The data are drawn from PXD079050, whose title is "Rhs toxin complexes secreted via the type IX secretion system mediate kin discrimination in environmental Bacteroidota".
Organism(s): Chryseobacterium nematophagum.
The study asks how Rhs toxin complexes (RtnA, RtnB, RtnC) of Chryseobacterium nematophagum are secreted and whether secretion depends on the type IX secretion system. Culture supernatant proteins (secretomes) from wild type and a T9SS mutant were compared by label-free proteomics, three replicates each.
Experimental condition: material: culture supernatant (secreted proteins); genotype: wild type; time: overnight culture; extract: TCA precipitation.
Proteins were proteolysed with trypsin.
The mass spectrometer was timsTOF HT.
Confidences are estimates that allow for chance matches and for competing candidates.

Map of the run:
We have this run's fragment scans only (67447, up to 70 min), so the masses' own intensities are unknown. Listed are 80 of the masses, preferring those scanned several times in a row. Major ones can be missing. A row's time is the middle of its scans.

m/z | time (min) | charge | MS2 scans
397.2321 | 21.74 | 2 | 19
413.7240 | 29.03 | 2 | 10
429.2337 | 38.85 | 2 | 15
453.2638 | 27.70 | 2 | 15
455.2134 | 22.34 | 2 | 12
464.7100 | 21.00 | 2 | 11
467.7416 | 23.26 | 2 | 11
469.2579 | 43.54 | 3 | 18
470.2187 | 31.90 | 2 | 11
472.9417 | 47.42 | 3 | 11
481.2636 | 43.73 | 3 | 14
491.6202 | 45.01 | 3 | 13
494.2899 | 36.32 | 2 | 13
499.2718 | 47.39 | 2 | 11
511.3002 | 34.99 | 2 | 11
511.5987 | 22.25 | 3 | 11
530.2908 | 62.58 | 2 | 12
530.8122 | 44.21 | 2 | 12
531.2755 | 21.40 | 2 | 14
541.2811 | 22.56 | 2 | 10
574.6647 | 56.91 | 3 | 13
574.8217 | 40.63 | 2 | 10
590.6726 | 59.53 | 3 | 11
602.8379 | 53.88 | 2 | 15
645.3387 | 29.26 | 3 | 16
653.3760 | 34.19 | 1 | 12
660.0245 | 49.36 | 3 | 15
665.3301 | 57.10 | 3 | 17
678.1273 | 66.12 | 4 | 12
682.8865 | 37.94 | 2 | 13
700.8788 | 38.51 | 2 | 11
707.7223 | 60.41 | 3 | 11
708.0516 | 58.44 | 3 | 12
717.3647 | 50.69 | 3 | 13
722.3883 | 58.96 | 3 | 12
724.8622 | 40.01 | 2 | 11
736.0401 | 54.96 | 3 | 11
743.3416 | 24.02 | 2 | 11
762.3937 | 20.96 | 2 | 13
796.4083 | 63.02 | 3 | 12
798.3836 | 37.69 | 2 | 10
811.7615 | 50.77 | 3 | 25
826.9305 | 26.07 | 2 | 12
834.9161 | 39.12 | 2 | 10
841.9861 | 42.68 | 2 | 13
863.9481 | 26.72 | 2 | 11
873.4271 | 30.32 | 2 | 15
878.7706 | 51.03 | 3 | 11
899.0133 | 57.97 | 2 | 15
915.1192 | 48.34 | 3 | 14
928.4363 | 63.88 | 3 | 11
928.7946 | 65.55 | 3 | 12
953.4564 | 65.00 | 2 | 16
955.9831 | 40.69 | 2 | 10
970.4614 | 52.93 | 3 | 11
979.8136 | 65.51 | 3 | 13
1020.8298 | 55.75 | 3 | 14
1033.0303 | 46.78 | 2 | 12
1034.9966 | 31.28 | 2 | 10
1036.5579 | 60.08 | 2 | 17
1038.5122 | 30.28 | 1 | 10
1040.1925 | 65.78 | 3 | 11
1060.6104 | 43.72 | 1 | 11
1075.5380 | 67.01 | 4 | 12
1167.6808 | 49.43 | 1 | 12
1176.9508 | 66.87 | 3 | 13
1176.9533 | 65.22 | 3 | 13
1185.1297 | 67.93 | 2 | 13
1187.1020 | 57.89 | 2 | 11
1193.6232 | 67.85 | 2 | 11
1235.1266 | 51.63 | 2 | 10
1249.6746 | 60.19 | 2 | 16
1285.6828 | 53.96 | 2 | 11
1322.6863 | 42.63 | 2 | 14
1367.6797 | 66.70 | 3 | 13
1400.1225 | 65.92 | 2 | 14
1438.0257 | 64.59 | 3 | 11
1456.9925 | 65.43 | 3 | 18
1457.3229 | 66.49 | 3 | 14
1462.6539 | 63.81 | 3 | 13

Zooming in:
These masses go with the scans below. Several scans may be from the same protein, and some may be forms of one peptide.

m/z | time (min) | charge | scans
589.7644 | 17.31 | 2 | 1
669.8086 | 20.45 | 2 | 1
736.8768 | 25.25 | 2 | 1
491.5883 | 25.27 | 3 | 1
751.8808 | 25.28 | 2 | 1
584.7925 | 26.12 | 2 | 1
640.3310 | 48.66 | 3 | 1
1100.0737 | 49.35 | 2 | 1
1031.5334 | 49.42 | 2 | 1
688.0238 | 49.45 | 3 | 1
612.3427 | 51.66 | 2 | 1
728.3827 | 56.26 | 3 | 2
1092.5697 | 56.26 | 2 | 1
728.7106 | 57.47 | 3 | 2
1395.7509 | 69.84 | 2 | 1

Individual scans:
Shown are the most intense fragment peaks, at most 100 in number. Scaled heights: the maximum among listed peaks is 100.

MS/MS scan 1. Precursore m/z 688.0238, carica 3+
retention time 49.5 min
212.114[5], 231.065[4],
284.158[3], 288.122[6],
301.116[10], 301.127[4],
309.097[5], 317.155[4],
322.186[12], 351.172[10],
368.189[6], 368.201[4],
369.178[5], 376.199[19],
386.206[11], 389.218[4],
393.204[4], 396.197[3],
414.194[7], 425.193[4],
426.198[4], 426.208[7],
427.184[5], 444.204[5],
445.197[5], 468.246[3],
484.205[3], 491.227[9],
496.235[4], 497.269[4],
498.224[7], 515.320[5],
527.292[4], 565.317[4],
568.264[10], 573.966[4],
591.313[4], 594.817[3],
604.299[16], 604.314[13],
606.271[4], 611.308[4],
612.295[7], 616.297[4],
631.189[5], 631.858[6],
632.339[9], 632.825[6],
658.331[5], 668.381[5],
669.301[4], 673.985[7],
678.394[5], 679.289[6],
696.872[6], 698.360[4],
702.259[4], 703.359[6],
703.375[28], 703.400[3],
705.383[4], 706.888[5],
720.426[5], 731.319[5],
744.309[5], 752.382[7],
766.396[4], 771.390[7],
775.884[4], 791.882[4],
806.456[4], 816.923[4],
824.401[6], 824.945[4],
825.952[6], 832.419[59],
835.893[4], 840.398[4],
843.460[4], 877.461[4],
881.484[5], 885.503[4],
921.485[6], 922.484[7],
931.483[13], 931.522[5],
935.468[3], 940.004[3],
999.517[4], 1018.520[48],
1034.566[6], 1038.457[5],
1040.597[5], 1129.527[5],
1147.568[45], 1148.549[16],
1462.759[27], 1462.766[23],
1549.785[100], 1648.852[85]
Marked peaks:
y2: 322.19
y4: 565.32
y5: 678.39
y6: 806.46
y7: 921.49
y8: 1034.57
y12: 1462.76
y13: 1549.79
y14: 1648.85
y14²⁺: 824.95
y15²⁺: 881.48
b3: 301.12
b4: 414.19
y13-H2O²⁺: 766.40
b5-NH3: 496.24
b17-H2O²⁺: 935.47
a4: 386.21
internal-SAE: 288.12
y7 iso1: 922.48
Plausible peptides:
1. EGNIVSAELDIDQLKDFR	0.99
Looks chimeric with: NIESVEVIDGSGR (2+), giving y7 703.38, b7 771.39, y8 832.42, y9 931.48, y10 1018.52, y11 1147.57

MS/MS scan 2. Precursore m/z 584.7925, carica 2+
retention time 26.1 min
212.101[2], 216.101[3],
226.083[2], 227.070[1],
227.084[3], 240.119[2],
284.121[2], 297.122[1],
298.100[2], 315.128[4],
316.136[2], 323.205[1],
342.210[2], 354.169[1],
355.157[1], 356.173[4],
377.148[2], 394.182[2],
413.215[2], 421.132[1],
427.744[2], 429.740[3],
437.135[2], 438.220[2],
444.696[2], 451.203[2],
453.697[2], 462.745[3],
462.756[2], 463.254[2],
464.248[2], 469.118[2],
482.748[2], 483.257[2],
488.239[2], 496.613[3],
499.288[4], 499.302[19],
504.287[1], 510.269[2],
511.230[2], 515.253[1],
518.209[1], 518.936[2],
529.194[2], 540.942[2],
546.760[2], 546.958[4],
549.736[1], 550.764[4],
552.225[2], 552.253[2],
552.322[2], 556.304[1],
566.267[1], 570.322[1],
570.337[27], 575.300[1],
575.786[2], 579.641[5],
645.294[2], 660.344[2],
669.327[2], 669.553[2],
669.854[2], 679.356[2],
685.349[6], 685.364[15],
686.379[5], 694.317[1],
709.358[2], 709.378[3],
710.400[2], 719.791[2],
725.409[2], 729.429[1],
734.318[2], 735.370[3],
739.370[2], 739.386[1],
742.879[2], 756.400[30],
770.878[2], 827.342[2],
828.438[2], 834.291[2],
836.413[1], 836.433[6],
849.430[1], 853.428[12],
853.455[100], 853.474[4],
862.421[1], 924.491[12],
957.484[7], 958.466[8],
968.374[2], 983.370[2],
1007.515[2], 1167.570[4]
Marked peaks:
y5: 725.41
y6: 853.47
y7: 924.49
y7²⁺: 462.76
y6-NH3: 836.43
b2-H2O: 227.07
b3-H2O: 298.10
precursor-H2O²⁺: 575.79
Plausible peptides:
1. DEAQQFFRK	0.35
2. something else	0.65

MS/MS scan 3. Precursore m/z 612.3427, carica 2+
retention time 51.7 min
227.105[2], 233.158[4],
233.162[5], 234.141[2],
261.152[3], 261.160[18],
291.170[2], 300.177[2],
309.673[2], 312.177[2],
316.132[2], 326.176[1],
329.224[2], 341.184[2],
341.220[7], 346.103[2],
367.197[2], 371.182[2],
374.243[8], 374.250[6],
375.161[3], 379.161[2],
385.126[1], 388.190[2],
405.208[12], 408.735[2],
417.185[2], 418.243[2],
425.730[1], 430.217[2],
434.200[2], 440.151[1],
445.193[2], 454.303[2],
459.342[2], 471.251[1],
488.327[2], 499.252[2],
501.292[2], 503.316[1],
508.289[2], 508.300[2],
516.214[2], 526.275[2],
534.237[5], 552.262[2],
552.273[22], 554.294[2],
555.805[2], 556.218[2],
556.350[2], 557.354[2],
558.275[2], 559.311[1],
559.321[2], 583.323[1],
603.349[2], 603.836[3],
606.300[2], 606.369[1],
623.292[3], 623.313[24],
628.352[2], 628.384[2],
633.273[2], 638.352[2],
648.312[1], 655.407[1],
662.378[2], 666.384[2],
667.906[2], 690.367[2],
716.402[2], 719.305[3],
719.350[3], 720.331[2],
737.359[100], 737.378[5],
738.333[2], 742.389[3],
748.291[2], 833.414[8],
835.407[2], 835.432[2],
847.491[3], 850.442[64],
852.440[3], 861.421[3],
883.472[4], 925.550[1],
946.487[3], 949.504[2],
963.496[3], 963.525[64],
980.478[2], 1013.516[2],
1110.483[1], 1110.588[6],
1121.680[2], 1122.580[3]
Marked peaks:
y3: 291.17
y4: 405.21
y5: 552.27
y6: 623.31
y7: 737.36
y8: 850.44
y8²⁺: 425.73
y9: 963.53
y10: 1110.59
y10²⁺: 555.81
b2: 261.16
b3: 374.24
y4-NH3: 388.19
y6-NH3: 606.30
y7-H2O: 719.35
y7-NH3: 720.33
y8-NH3: 833.41
y9-NH3: 946.49
a2: 233.16
precursor-H2O²⁺: 603.35
precursor-NH3²⁺: 603.84
internal-LLN: 341.22
Plausible peptides:
1. LFLLNAFNSGK	0.99

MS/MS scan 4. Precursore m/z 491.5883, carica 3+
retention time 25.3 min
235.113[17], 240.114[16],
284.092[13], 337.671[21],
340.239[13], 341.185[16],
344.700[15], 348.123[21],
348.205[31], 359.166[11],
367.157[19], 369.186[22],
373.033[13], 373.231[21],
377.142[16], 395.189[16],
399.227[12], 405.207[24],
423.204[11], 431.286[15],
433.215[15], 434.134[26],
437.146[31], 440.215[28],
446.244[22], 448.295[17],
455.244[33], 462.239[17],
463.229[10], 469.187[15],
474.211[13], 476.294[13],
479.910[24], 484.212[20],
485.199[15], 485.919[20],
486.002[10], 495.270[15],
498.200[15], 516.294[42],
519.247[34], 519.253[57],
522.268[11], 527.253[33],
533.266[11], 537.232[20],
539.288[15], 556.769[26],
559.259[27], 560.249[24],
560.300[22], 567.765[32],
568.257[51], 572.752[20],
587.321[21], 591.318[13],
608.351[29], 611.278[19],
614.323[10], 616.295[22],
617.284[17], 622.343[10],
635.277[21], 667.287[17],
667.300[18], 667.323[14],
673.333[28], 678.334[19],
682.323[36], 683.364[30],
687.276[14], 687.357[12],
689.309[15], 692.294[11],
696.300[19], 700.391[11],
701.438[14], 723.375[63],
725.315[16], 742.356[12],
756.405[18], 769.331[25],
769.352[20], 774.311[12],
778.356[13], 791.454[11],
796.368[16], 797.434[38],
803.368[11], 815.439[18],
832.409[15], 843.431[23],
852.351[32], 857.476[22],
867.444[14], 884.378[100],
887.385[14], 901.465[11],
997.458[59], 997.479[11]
Marked peaks:
y3: 405.21
y4: 519.25
y5: 682.32
y6: 769.35
y7: 884.38
y8: 997.46
y9²⁺: 567.77
y10²⁺: 616.30
b4: 476.29
b7: 791.45
y9-NH3²⁺: 559.26
precursor-NH3³⁺: 485.92
Plausible peptides:
1. KLPHLDSYNETR	0.99

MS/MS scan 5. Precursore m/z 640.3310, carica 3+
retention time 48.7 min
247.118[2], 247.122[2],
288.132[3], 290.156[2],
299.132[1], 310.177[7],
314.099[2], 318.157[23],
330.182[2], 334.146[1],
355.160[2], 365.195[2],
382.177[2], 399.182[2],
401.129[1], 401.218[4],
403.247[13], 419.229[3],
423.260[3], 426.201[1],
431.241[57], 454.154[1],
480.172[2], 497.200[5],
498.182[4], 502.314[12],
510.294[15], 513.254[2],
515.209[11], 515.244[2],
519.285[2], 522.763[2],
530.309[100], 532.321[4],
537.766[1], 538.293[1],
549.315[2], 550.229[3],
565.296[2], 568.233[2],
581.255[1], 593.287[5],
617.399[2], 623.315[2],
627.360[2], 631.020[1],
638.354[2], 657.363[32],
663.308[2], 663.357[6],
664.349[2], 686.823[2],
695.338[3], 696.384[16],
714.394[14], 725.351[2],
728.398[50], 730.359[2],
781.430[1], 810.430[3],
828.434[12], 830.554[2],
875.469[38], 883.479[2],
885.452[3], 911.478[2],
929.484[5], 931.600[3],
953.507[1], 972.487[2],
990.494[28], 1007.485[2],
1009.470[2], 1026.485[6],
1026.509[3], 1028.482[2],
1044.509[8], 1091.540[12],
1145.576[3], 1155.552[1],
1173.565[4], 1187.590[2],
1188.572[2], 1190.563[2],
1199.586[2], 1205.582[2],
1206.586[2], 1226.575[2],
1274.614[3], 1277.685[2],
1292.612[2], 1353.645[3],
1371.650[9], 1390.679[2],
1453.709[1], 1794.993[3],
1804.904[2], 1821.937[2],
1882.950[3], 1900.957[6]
Marked peaks: none
Plausible peptides: unidentified

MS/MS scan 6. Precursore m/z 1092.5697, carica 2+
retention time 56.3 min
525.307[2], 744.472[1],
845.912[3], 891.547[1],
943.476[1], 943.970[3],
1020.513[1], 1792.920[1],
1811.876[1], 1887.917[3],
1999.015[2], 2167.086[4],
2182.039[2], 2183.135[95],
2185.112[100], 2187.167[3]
Marked peaks:
y14²⁺: 845.91
y16²⁺: 943.97
b7: 744.47
b8: 891.55
b16: 1811.88
Plausible peptides:
1. AIIPVHLFGQ[+0.9840]C[+57.0215]ANMEEILK	0.40
2. AIIPVHLFGQC[+57.0215]AN[+0.9840]MEEILK	0.20
3. something else	0.40
Too few site-determining ions to place the modification firmly.

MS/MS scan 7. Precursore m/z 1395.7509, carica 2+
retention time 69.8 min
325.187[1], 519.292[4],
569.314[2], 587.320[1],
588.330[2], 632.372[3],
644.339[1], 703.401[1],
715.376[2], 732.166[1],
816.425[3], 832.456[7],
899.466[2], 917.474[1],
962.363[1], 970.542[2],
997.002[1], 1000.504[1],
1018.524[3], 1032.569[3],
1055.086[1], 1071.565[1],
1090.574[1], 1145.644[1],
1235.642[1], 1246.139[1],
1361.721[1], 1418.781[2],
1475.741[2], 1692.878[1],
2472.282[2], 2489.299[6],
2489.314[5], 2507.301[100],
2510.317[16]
Marked peaks: none
Plausible peptides: unassigned

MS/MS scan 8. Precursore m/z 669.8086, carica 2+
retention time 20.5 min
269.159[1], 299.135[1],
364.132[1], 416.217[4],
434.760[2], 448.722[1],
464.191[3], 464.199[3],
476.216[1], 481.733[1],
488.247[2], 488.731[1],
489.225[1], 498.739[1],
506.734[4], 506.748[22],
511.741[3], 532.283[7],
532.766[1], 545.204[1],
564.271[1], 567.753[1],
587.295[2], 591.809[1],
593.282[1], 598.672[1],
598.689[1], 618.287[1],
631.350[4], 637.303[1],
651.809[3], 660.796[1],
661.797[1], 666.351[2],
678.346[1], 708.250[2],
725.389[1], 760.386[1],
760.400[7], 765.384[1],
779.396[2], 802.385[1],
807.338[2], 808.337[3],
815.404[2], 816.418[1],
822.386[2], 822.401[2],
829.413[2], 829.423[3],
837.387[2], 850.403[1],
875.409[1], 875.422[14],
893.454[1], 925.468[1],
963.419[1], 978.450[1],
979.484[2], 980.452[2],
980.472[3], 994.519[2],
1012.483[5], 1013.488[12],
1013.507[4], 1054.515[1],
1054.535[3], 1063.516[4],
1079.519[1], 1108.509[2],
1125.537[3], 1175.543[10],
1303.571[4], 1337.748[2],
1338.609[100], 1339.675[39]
Marked peaks:
y5: 532.28
y6: 631.35
y7: 760.40
y8: 875.42
y9: 1012.48
y9²⁺: 506.75
y10: 1175.54
b3: 464.19
b5: 708.25
b6: 807.34
b8: 963.42
a2: 299.14
precursor-H2O²⁺: 660.80
precursor: 1338.61
Plausible peptides:
1. YYHDEVGVNSR	0.99

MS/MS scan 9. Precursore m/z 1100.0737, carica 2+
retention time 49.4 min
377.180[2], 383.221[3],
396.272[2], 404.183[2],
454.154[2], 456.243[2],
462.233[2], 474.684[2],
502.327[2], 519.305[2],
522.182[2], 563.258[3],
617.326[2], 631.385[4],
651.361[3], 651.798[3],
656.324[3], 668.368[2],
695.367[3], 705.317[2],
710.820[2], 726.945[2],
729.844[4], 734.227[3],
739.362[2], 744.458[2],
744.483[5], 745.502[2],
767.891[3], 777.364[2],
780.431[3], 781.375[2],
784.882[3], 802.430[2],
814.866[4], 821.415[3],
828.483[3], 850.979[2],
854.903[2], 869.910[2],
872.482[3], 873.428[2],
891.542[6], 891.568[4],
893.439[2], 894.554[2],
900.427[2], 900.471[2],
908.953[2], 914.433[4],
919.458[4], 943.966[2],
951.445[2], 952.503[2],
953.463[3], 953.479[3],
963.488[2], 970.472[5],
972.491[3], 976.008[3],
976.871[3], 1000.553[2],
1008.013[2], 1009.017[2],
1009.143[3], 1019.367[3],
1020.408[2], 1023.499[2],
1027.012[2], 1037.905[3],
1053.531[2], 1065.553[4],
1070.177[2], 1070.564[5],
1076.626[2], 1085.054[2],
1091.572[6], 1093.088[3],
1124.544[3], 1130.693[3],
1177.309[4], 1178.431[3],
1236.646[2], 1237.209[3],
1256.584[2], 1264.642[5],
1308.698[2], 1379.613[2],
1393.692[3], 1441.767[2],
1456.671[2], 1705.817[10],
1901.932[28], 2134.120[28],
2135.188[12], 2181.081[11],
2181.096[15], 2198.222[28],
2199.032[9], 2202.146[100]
Marked peaks:
y4: 502.33
y8: 963.49
y14: 1705.82
y16: 1901.93
y17²⁺: 1008.01
b6: 631.39
b7: 744.48
b8: 891.54
b10: 1076.63
b11: 1236.65
b14²⁺: 784.88
b17²⁺: 970.47
b18²⁺: 1027.01
y17-CH4SO²⁺: 976.01
precursor-NH3²⁺: 1091.57
Plausible peptides:
1. AIIPVHLFGQC[+57.0215]ANM[+15.9949]EEILK	0.99

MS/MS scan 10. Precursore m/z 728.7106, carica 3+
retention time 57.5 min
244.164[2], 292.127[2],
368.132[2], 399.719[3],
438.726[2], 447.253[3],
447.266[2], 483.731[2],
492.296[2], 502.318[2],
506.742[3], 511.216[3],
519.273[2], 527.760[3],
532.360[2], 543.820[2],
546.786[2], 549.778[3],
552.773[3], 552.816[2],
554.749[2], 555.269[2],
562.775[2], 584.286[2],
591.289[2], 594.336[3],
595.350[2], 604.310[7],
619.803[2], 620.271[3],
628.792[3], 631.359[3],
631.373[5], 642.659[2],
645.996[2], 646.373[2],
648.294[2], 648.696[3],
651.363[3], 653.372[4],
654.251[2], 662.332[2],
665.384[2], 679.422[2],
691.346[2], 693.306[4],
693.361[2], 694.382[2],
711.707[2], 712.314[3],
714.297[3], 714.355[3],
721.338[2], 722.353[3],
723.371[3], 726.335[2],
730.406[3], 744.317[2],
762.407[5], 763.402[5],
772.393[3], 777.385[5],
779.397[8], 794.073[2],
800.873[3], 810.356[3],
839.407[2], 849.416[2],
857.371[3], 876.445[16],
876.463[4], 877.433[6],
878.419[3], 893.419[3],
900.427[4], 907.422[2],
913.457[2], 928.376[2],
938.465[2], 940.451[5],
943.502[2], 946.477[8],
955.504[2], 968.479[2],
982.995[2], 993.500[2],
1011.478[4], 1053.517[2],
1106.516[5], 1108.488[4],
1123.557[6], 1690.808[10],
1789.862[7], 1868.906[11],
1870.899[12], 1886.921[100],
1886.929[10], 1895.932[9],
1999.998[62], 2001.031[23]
Compared with scan 9, this peptide measures about 15.02 Da lighter. Recurring here: that scan's y4. Shifted by that mass, divided by the ion's charge: scan 9's b14²⁺ to 777.39, y14 to 1690.81, y16 to 1886.92.
Marked peaks:
y4: 502.32
y5: 631.37
y6: 762.41
y7: 877.43
y9: 1108.49
y9²⁺: 554.75
y14: 1690.81
y15: 1789.86
y16: 1886.92
y17: 2000.00
b14²⁺: 777.39
y12-NH3²⁺: 712.31
y16-H2O: 1868.91
internal-PVHLF: 594.34
internal-PVHLFG: 651.36
Plausible peptides:
1. AIIPVHLFGQC[+57.0215]AN[+0.9840]MEEILK	0.80
2. AIIPVHLFGQ[+0.9840]C[+57.0215]ANMEEILK	0.10
Too few site-determining ions to place the modification firmly.

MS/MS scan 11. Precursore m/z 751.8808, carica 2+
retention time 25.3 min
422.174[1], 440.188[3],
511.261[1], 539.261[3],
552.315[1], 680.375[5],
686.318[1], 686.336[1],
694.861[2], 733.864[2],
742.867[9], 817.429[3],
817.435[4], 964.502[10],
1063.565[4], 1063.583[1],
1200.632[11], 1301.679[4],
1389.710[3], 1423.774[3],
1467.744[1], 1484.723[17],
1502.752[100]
Marked peaks:
y4: 552.32
y5: 680.38
y6: 817.43
y7: 964.50
y8: 1063.57
y9: 1200.63
y10: 1301.68
y11²⁺: 694.86
b4: 440.19
b5: 539.26
b6: 686.32
y11-NH3²⁺: 686.34
b4-H2O: 422.17
a5: 511.26
precursor-H2O²⁺: 742.87
precursor: 1502.75
Plausible peptides:
1. NSTHVFHQYTLR	0.99

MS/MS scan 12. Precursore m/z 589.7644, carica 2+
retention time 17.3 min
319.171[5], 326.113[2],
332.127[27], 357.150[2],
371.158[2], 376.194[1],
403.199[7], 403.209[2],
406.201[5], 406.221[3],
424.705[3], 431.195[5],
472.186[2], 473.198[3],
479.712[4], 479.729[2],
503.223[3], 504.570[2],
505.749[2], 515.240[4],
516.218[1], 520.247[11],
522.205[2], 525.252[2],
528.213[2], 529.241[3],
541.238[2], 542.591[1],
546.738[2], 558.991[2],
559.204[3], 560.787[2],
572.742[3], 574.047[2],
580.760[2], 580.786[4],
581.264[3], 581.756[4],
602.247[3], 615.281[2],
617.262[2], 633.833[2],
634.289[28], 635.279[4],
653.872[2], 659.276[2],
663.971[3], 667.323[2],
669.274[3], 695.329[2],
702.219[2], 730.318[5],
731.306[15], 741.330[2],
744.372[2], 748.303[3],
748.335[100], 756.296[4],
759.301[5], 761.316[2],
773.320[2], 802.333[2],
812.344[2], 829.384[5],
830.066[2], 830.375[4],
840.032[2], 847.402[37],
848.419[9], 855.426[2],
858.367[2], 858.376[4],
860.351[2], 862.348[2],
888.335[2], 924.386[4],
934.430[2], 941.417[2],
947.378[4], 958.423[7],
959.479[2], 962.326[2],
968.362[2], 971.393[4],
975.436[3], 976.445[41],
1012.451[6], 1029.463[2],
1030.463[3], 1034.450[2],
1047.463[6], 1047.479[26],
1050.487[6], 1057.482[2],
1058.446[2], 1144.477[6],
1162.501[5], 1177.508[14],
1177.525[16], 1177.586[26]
Marked peaks:
y3: 319.17
y4: 406.20
y5: 520.25
y6: 634.29
y7: 748.34
y8: 847.40
y9: 976.45
y10: 1047.48
b3: 332.13
b4: 431.20
b6: 659.28
b7: 773.32
b8: 860.35
b9: 947.38
y5-NH3: 503.22
y6-NH3: 617.26
y7-H2O: 730.32
y7-NH3: 731.31
y8-H2O: 829.38
y8-NH3: 830.38
y9-H2O: 958.42
y9-H2O²⁺: 479.71
y10-H2O: 1029.46
y10-NH3: 1030.46
y10-H2O²⁺: 515.24
b5-NH3: 528.21
b7-NH3: 756.30
a4: 403.20
precursor-H2O²⁺: 580.76
precursor-H2O²⁺ iso1: 581.26
Plausible peptides:
1. MAEVNNNSSGR	0.99

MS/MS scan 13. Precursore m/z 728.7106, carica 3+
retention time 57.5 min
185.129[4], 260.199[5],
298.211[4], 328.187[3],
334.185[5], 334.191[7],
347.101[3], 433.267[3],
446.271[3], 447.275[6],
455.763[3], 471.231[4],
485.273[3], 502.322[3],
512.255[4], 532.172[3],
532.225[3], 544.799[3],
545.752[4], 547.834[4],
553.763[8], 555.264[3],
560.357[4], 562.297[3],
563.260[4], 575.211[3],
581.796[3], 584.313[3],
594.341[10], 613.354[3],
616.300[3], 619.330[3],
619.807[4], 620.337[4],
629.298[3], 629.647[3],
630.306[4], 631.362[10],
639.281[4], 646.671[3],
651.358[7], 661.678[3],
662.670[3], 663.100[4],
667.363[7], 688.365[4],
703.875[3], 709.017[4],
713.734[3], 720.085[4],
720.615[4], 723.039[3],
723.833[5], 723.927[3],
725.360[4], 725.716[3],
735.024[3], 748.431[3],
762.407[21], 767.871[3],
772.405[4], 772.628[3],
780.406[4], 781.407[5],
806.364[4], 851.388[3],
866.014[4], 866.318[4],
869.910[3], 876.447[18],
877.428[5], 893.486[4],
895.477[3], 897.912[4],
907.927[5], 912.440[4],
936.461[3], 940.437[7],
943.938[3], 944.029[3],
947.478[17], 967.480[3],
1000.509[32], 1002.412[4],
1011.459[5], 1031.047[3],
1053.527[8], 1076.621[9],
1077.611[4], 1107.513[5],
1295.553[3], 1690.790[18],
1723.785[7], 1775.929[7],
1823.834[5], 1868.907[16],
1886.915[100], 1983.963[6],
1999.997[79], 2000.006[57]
Relative to scan 9, the neutral mass is about 15.02 Da lighter. Shared peaks include scan 9's y4. Shifted by that mass, divided by the ion's charge: that scan's y14 to 1690.79, y16 to 1886.92, y17²⁺ to 1000.51.
Marked peaks:
y2: 260.20
y4: 502.32
y5: 631.36
y6: 762.41
y7: 876.45
y8: 947.48
y9: 1107.51
y14: 1690.79
y16: 1886.92
y17: 2000.00
y17²⁺: 1000.51
b2: 185.13
b3: 298.21
b8²⁺: 446.27
b10: 1077.61
b11²⁺: 619.33
y5-H2O: 613.35
y9-NH3²⁺: 545.75
y16-H2O: 1868.91
b16-NH3²⁺: 897.91
precursor-NH3³⁺: 723.04
internal-PVH: 334.19
internal-GQ[+0.9840]C[+57.0215]: 347.10
internal-PVHLF: 594.34
internal-PVHLFG: 651.36
Plausible peptides:
1. AIIPVHLFGQ[+0.9840]C[+57.0215]ANMEEILK	0.95

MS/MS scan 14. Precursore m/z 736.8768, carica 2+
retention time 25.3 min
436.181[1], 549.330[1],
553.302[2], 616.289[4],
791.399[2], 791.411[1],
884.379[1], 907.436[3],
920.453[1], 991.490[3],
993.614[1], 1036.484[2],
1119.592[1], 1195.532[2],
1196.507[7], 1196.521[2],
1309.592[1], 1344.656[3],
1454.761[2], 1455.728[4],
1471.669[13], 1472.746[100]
Marked peaks:
y7: 884.38
y10²⁺: 616.29
y11: 1344.66
precursor: 1472.75
Plausible peptides:
1. KLPHLDSYNETR	0.90

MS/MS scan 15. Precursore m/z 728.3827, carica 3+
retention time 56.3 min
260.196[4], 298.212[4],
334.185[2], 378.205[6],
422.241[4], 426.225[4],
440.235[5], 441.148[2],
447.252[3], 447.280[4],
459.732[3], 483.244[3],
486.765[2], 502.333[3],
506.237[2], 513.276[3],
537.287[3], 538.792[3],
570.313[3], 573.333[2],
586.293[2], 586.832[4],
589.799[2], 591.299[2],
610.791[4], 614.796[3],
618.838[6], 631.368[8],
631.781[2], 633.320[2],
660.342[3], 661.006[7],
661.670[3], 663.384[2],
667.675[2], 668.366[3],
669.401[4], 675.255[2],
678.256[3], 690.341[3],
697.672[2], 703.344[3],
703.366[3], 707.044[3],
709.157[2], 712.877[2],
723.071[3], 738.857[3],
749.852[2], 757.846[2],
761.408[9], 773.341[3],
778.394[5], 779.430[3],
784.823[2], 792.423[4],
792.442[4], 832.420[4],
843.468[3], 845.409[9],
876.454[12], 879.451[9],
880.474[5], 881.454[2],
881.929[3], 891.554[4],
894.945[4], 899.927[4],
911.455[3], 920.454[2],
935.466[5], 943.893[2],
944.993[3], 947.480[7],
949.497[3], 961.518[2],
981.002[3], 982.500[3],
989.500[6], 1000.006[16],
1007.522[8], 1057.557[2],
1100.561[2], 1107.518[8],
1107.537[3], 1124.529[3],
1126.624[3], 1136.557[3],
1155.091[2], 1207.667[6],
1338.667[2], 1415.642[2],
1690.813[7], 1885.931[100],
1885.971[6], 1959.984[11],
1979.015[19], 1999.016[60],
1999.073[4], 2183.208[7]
Relative to scan 13, the neutral mass is about 0.98 Da lighter. Shared peaks include that scan's b3, y2, y4, y5, y7, y8 and y9. Moved by the same mass, divided by the ion's charge: that scan's b11²⁺ to 618.84, y16 to 1885.93, y17 to 1999.02, y17²⁺ to 1000.01.
Marked peaks:
y2: 260.20
y4: 502.33
y5: 631.37
y7: 876.45
y8: 947.48
y9: 1107.52
y14²⁺: 845.41
y15²⁺: 894.95
y16: 1885.93
y17: 1999.02
y17²⁺: 1000.01
b3: 298.21
b8: 891.55
b11²⁺: 618.84
b15-H2O²⁺: 832.42
Plausible peptides:
1. AIIPVHLFGQC[+57.0215]ANMEEILK	0.99

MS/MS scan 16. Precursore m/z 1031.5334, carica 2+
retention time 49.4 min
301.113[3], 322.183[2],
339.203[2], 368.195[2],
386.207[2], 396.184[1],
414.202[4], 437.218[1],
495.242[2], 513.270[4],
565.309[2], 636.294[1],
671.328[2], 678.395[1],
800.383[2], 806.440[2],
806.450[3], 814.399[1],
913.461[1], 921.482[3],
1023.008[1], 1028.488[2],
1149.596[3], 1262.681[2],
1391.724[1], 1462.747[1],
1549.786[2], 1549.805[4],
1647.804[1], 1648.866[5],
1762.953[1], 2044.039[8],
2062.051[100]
The same neutral mass as scan 1, in a different charge state and at about the same time. Shared peaks include scan 1's y2, y4, y5, y6, y7, y12, y13 and y14.
Marked peaks:
y2: 322.18
y3: 437.22
y4: 565.31
y5: 678.40
y6: 806.45
y7: 921.48
y9: 1149.60
y10: 1262.68
y11: 1391.72
y12: 1462.75
y13: 1549.79
y14: 1648.87
b3: 301.11
b4: 414.20
b5: 513.27
b7: 671.33
b8: 800.38
b9: 913.46
b10: 1028.49
b4-H2O: 396.18
a4: 386.21
precursor-NH3²⁺: 1023.01
precursor: 2062.05
Plausible peptides:
1. EGNIVSAELDIDQLKDFR	0.99

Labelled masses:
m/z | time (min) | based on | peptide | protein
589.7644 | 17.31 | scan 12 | MAEVNNNSSGR | Tetratricopeptide repeat protein (A0A3M7LDF0)
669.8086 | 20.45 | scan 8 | YYHDEVGVNSR | DegT/DnrJ/EryC1/StrS family aminotransferase (A0A3M7LB74)
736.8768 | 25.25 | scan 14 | KLPHLDSYNETR | DegT/DnrJ/EryC1/StrS family aminotransferase (A0A3M7LB74)
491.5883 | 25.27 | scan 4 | KLPHLDSYNETR | DegT/DnrJ/EryC1/StrS family aminotransferase (A0A3M7LB74)
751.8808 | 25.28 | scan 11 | NSTHVFHQYTLR | DegT/DnrJ/EryC1/StrS family aminotransferase (A0A3M7LB74)
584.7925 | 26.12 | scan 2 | DEAQQFFRK (only a guess) | Tetratricopeptide repeat protein (A0A3M7LDF0), if the peptide is right
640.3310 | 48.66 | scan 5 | unlabelled | -
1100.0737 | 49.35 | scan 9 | AIIPVHLFGQC[+57.0215]ANM[+15.9949]EEILK | DegT/DnrJ/EryC1/StrS family aminotransferase (A0A3M7LB74)
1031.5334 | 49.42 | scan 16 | EGNIVSAELDIDQLKDFR | Nitrilase family protein (A0A3M7LEY3)
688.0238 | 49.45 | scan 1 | EGNIVSAELDIDQLKDFR | Nitrilase family protein (A0A3M7LEY3)
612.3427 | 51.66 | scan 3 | LFLLNAFNSGK | Tetratricopeptide repeat protein (A0A3M7LDF0)
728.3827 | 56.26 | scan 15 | AIIPVHLFGQC[+57.0215]ANMEEILK | DegT/DnrJ/EryC1/StrS family aminotransferase (A0A3M7LB74)
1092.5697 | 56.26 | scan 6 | AIIPVHLFGQ[+0.9840]C[+57.0215]ANMEEILK (only a guess) | DegT/DnrJ/EryC1/StrS family aminotransferase (A0A3M7LB74), if the peptide is right
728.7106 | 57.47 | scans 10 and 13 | AIIPVHLFGQ[+0.9840]C[+57.0215]ANMEEILK | DegT/DnrJ/EryC1/StrS family aminotransferase (A0A3M7LB74)
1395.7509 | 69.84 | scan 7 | unlabelled | -

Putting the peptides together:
- Scans 3 and 12: 2 peptides of Tetratricopeptide repeat protein (D1632_02080, A0A3M7LDF0). These scans cover residues 95-105 and 739-749 of its 842 residues. Scan 2 may belong here too.
- Scans 4, 8, 9, 10, 11, 13, 14 and 15: 4 peptides of DegT/DnrJ/EryC1/StrS family aminotransferase (D1632_09295, A0A3M7LB74). These scans cover residues 128-146, 226-236, 248-259 and 284-295 of its 375 residues. Scan 6 may belong here too.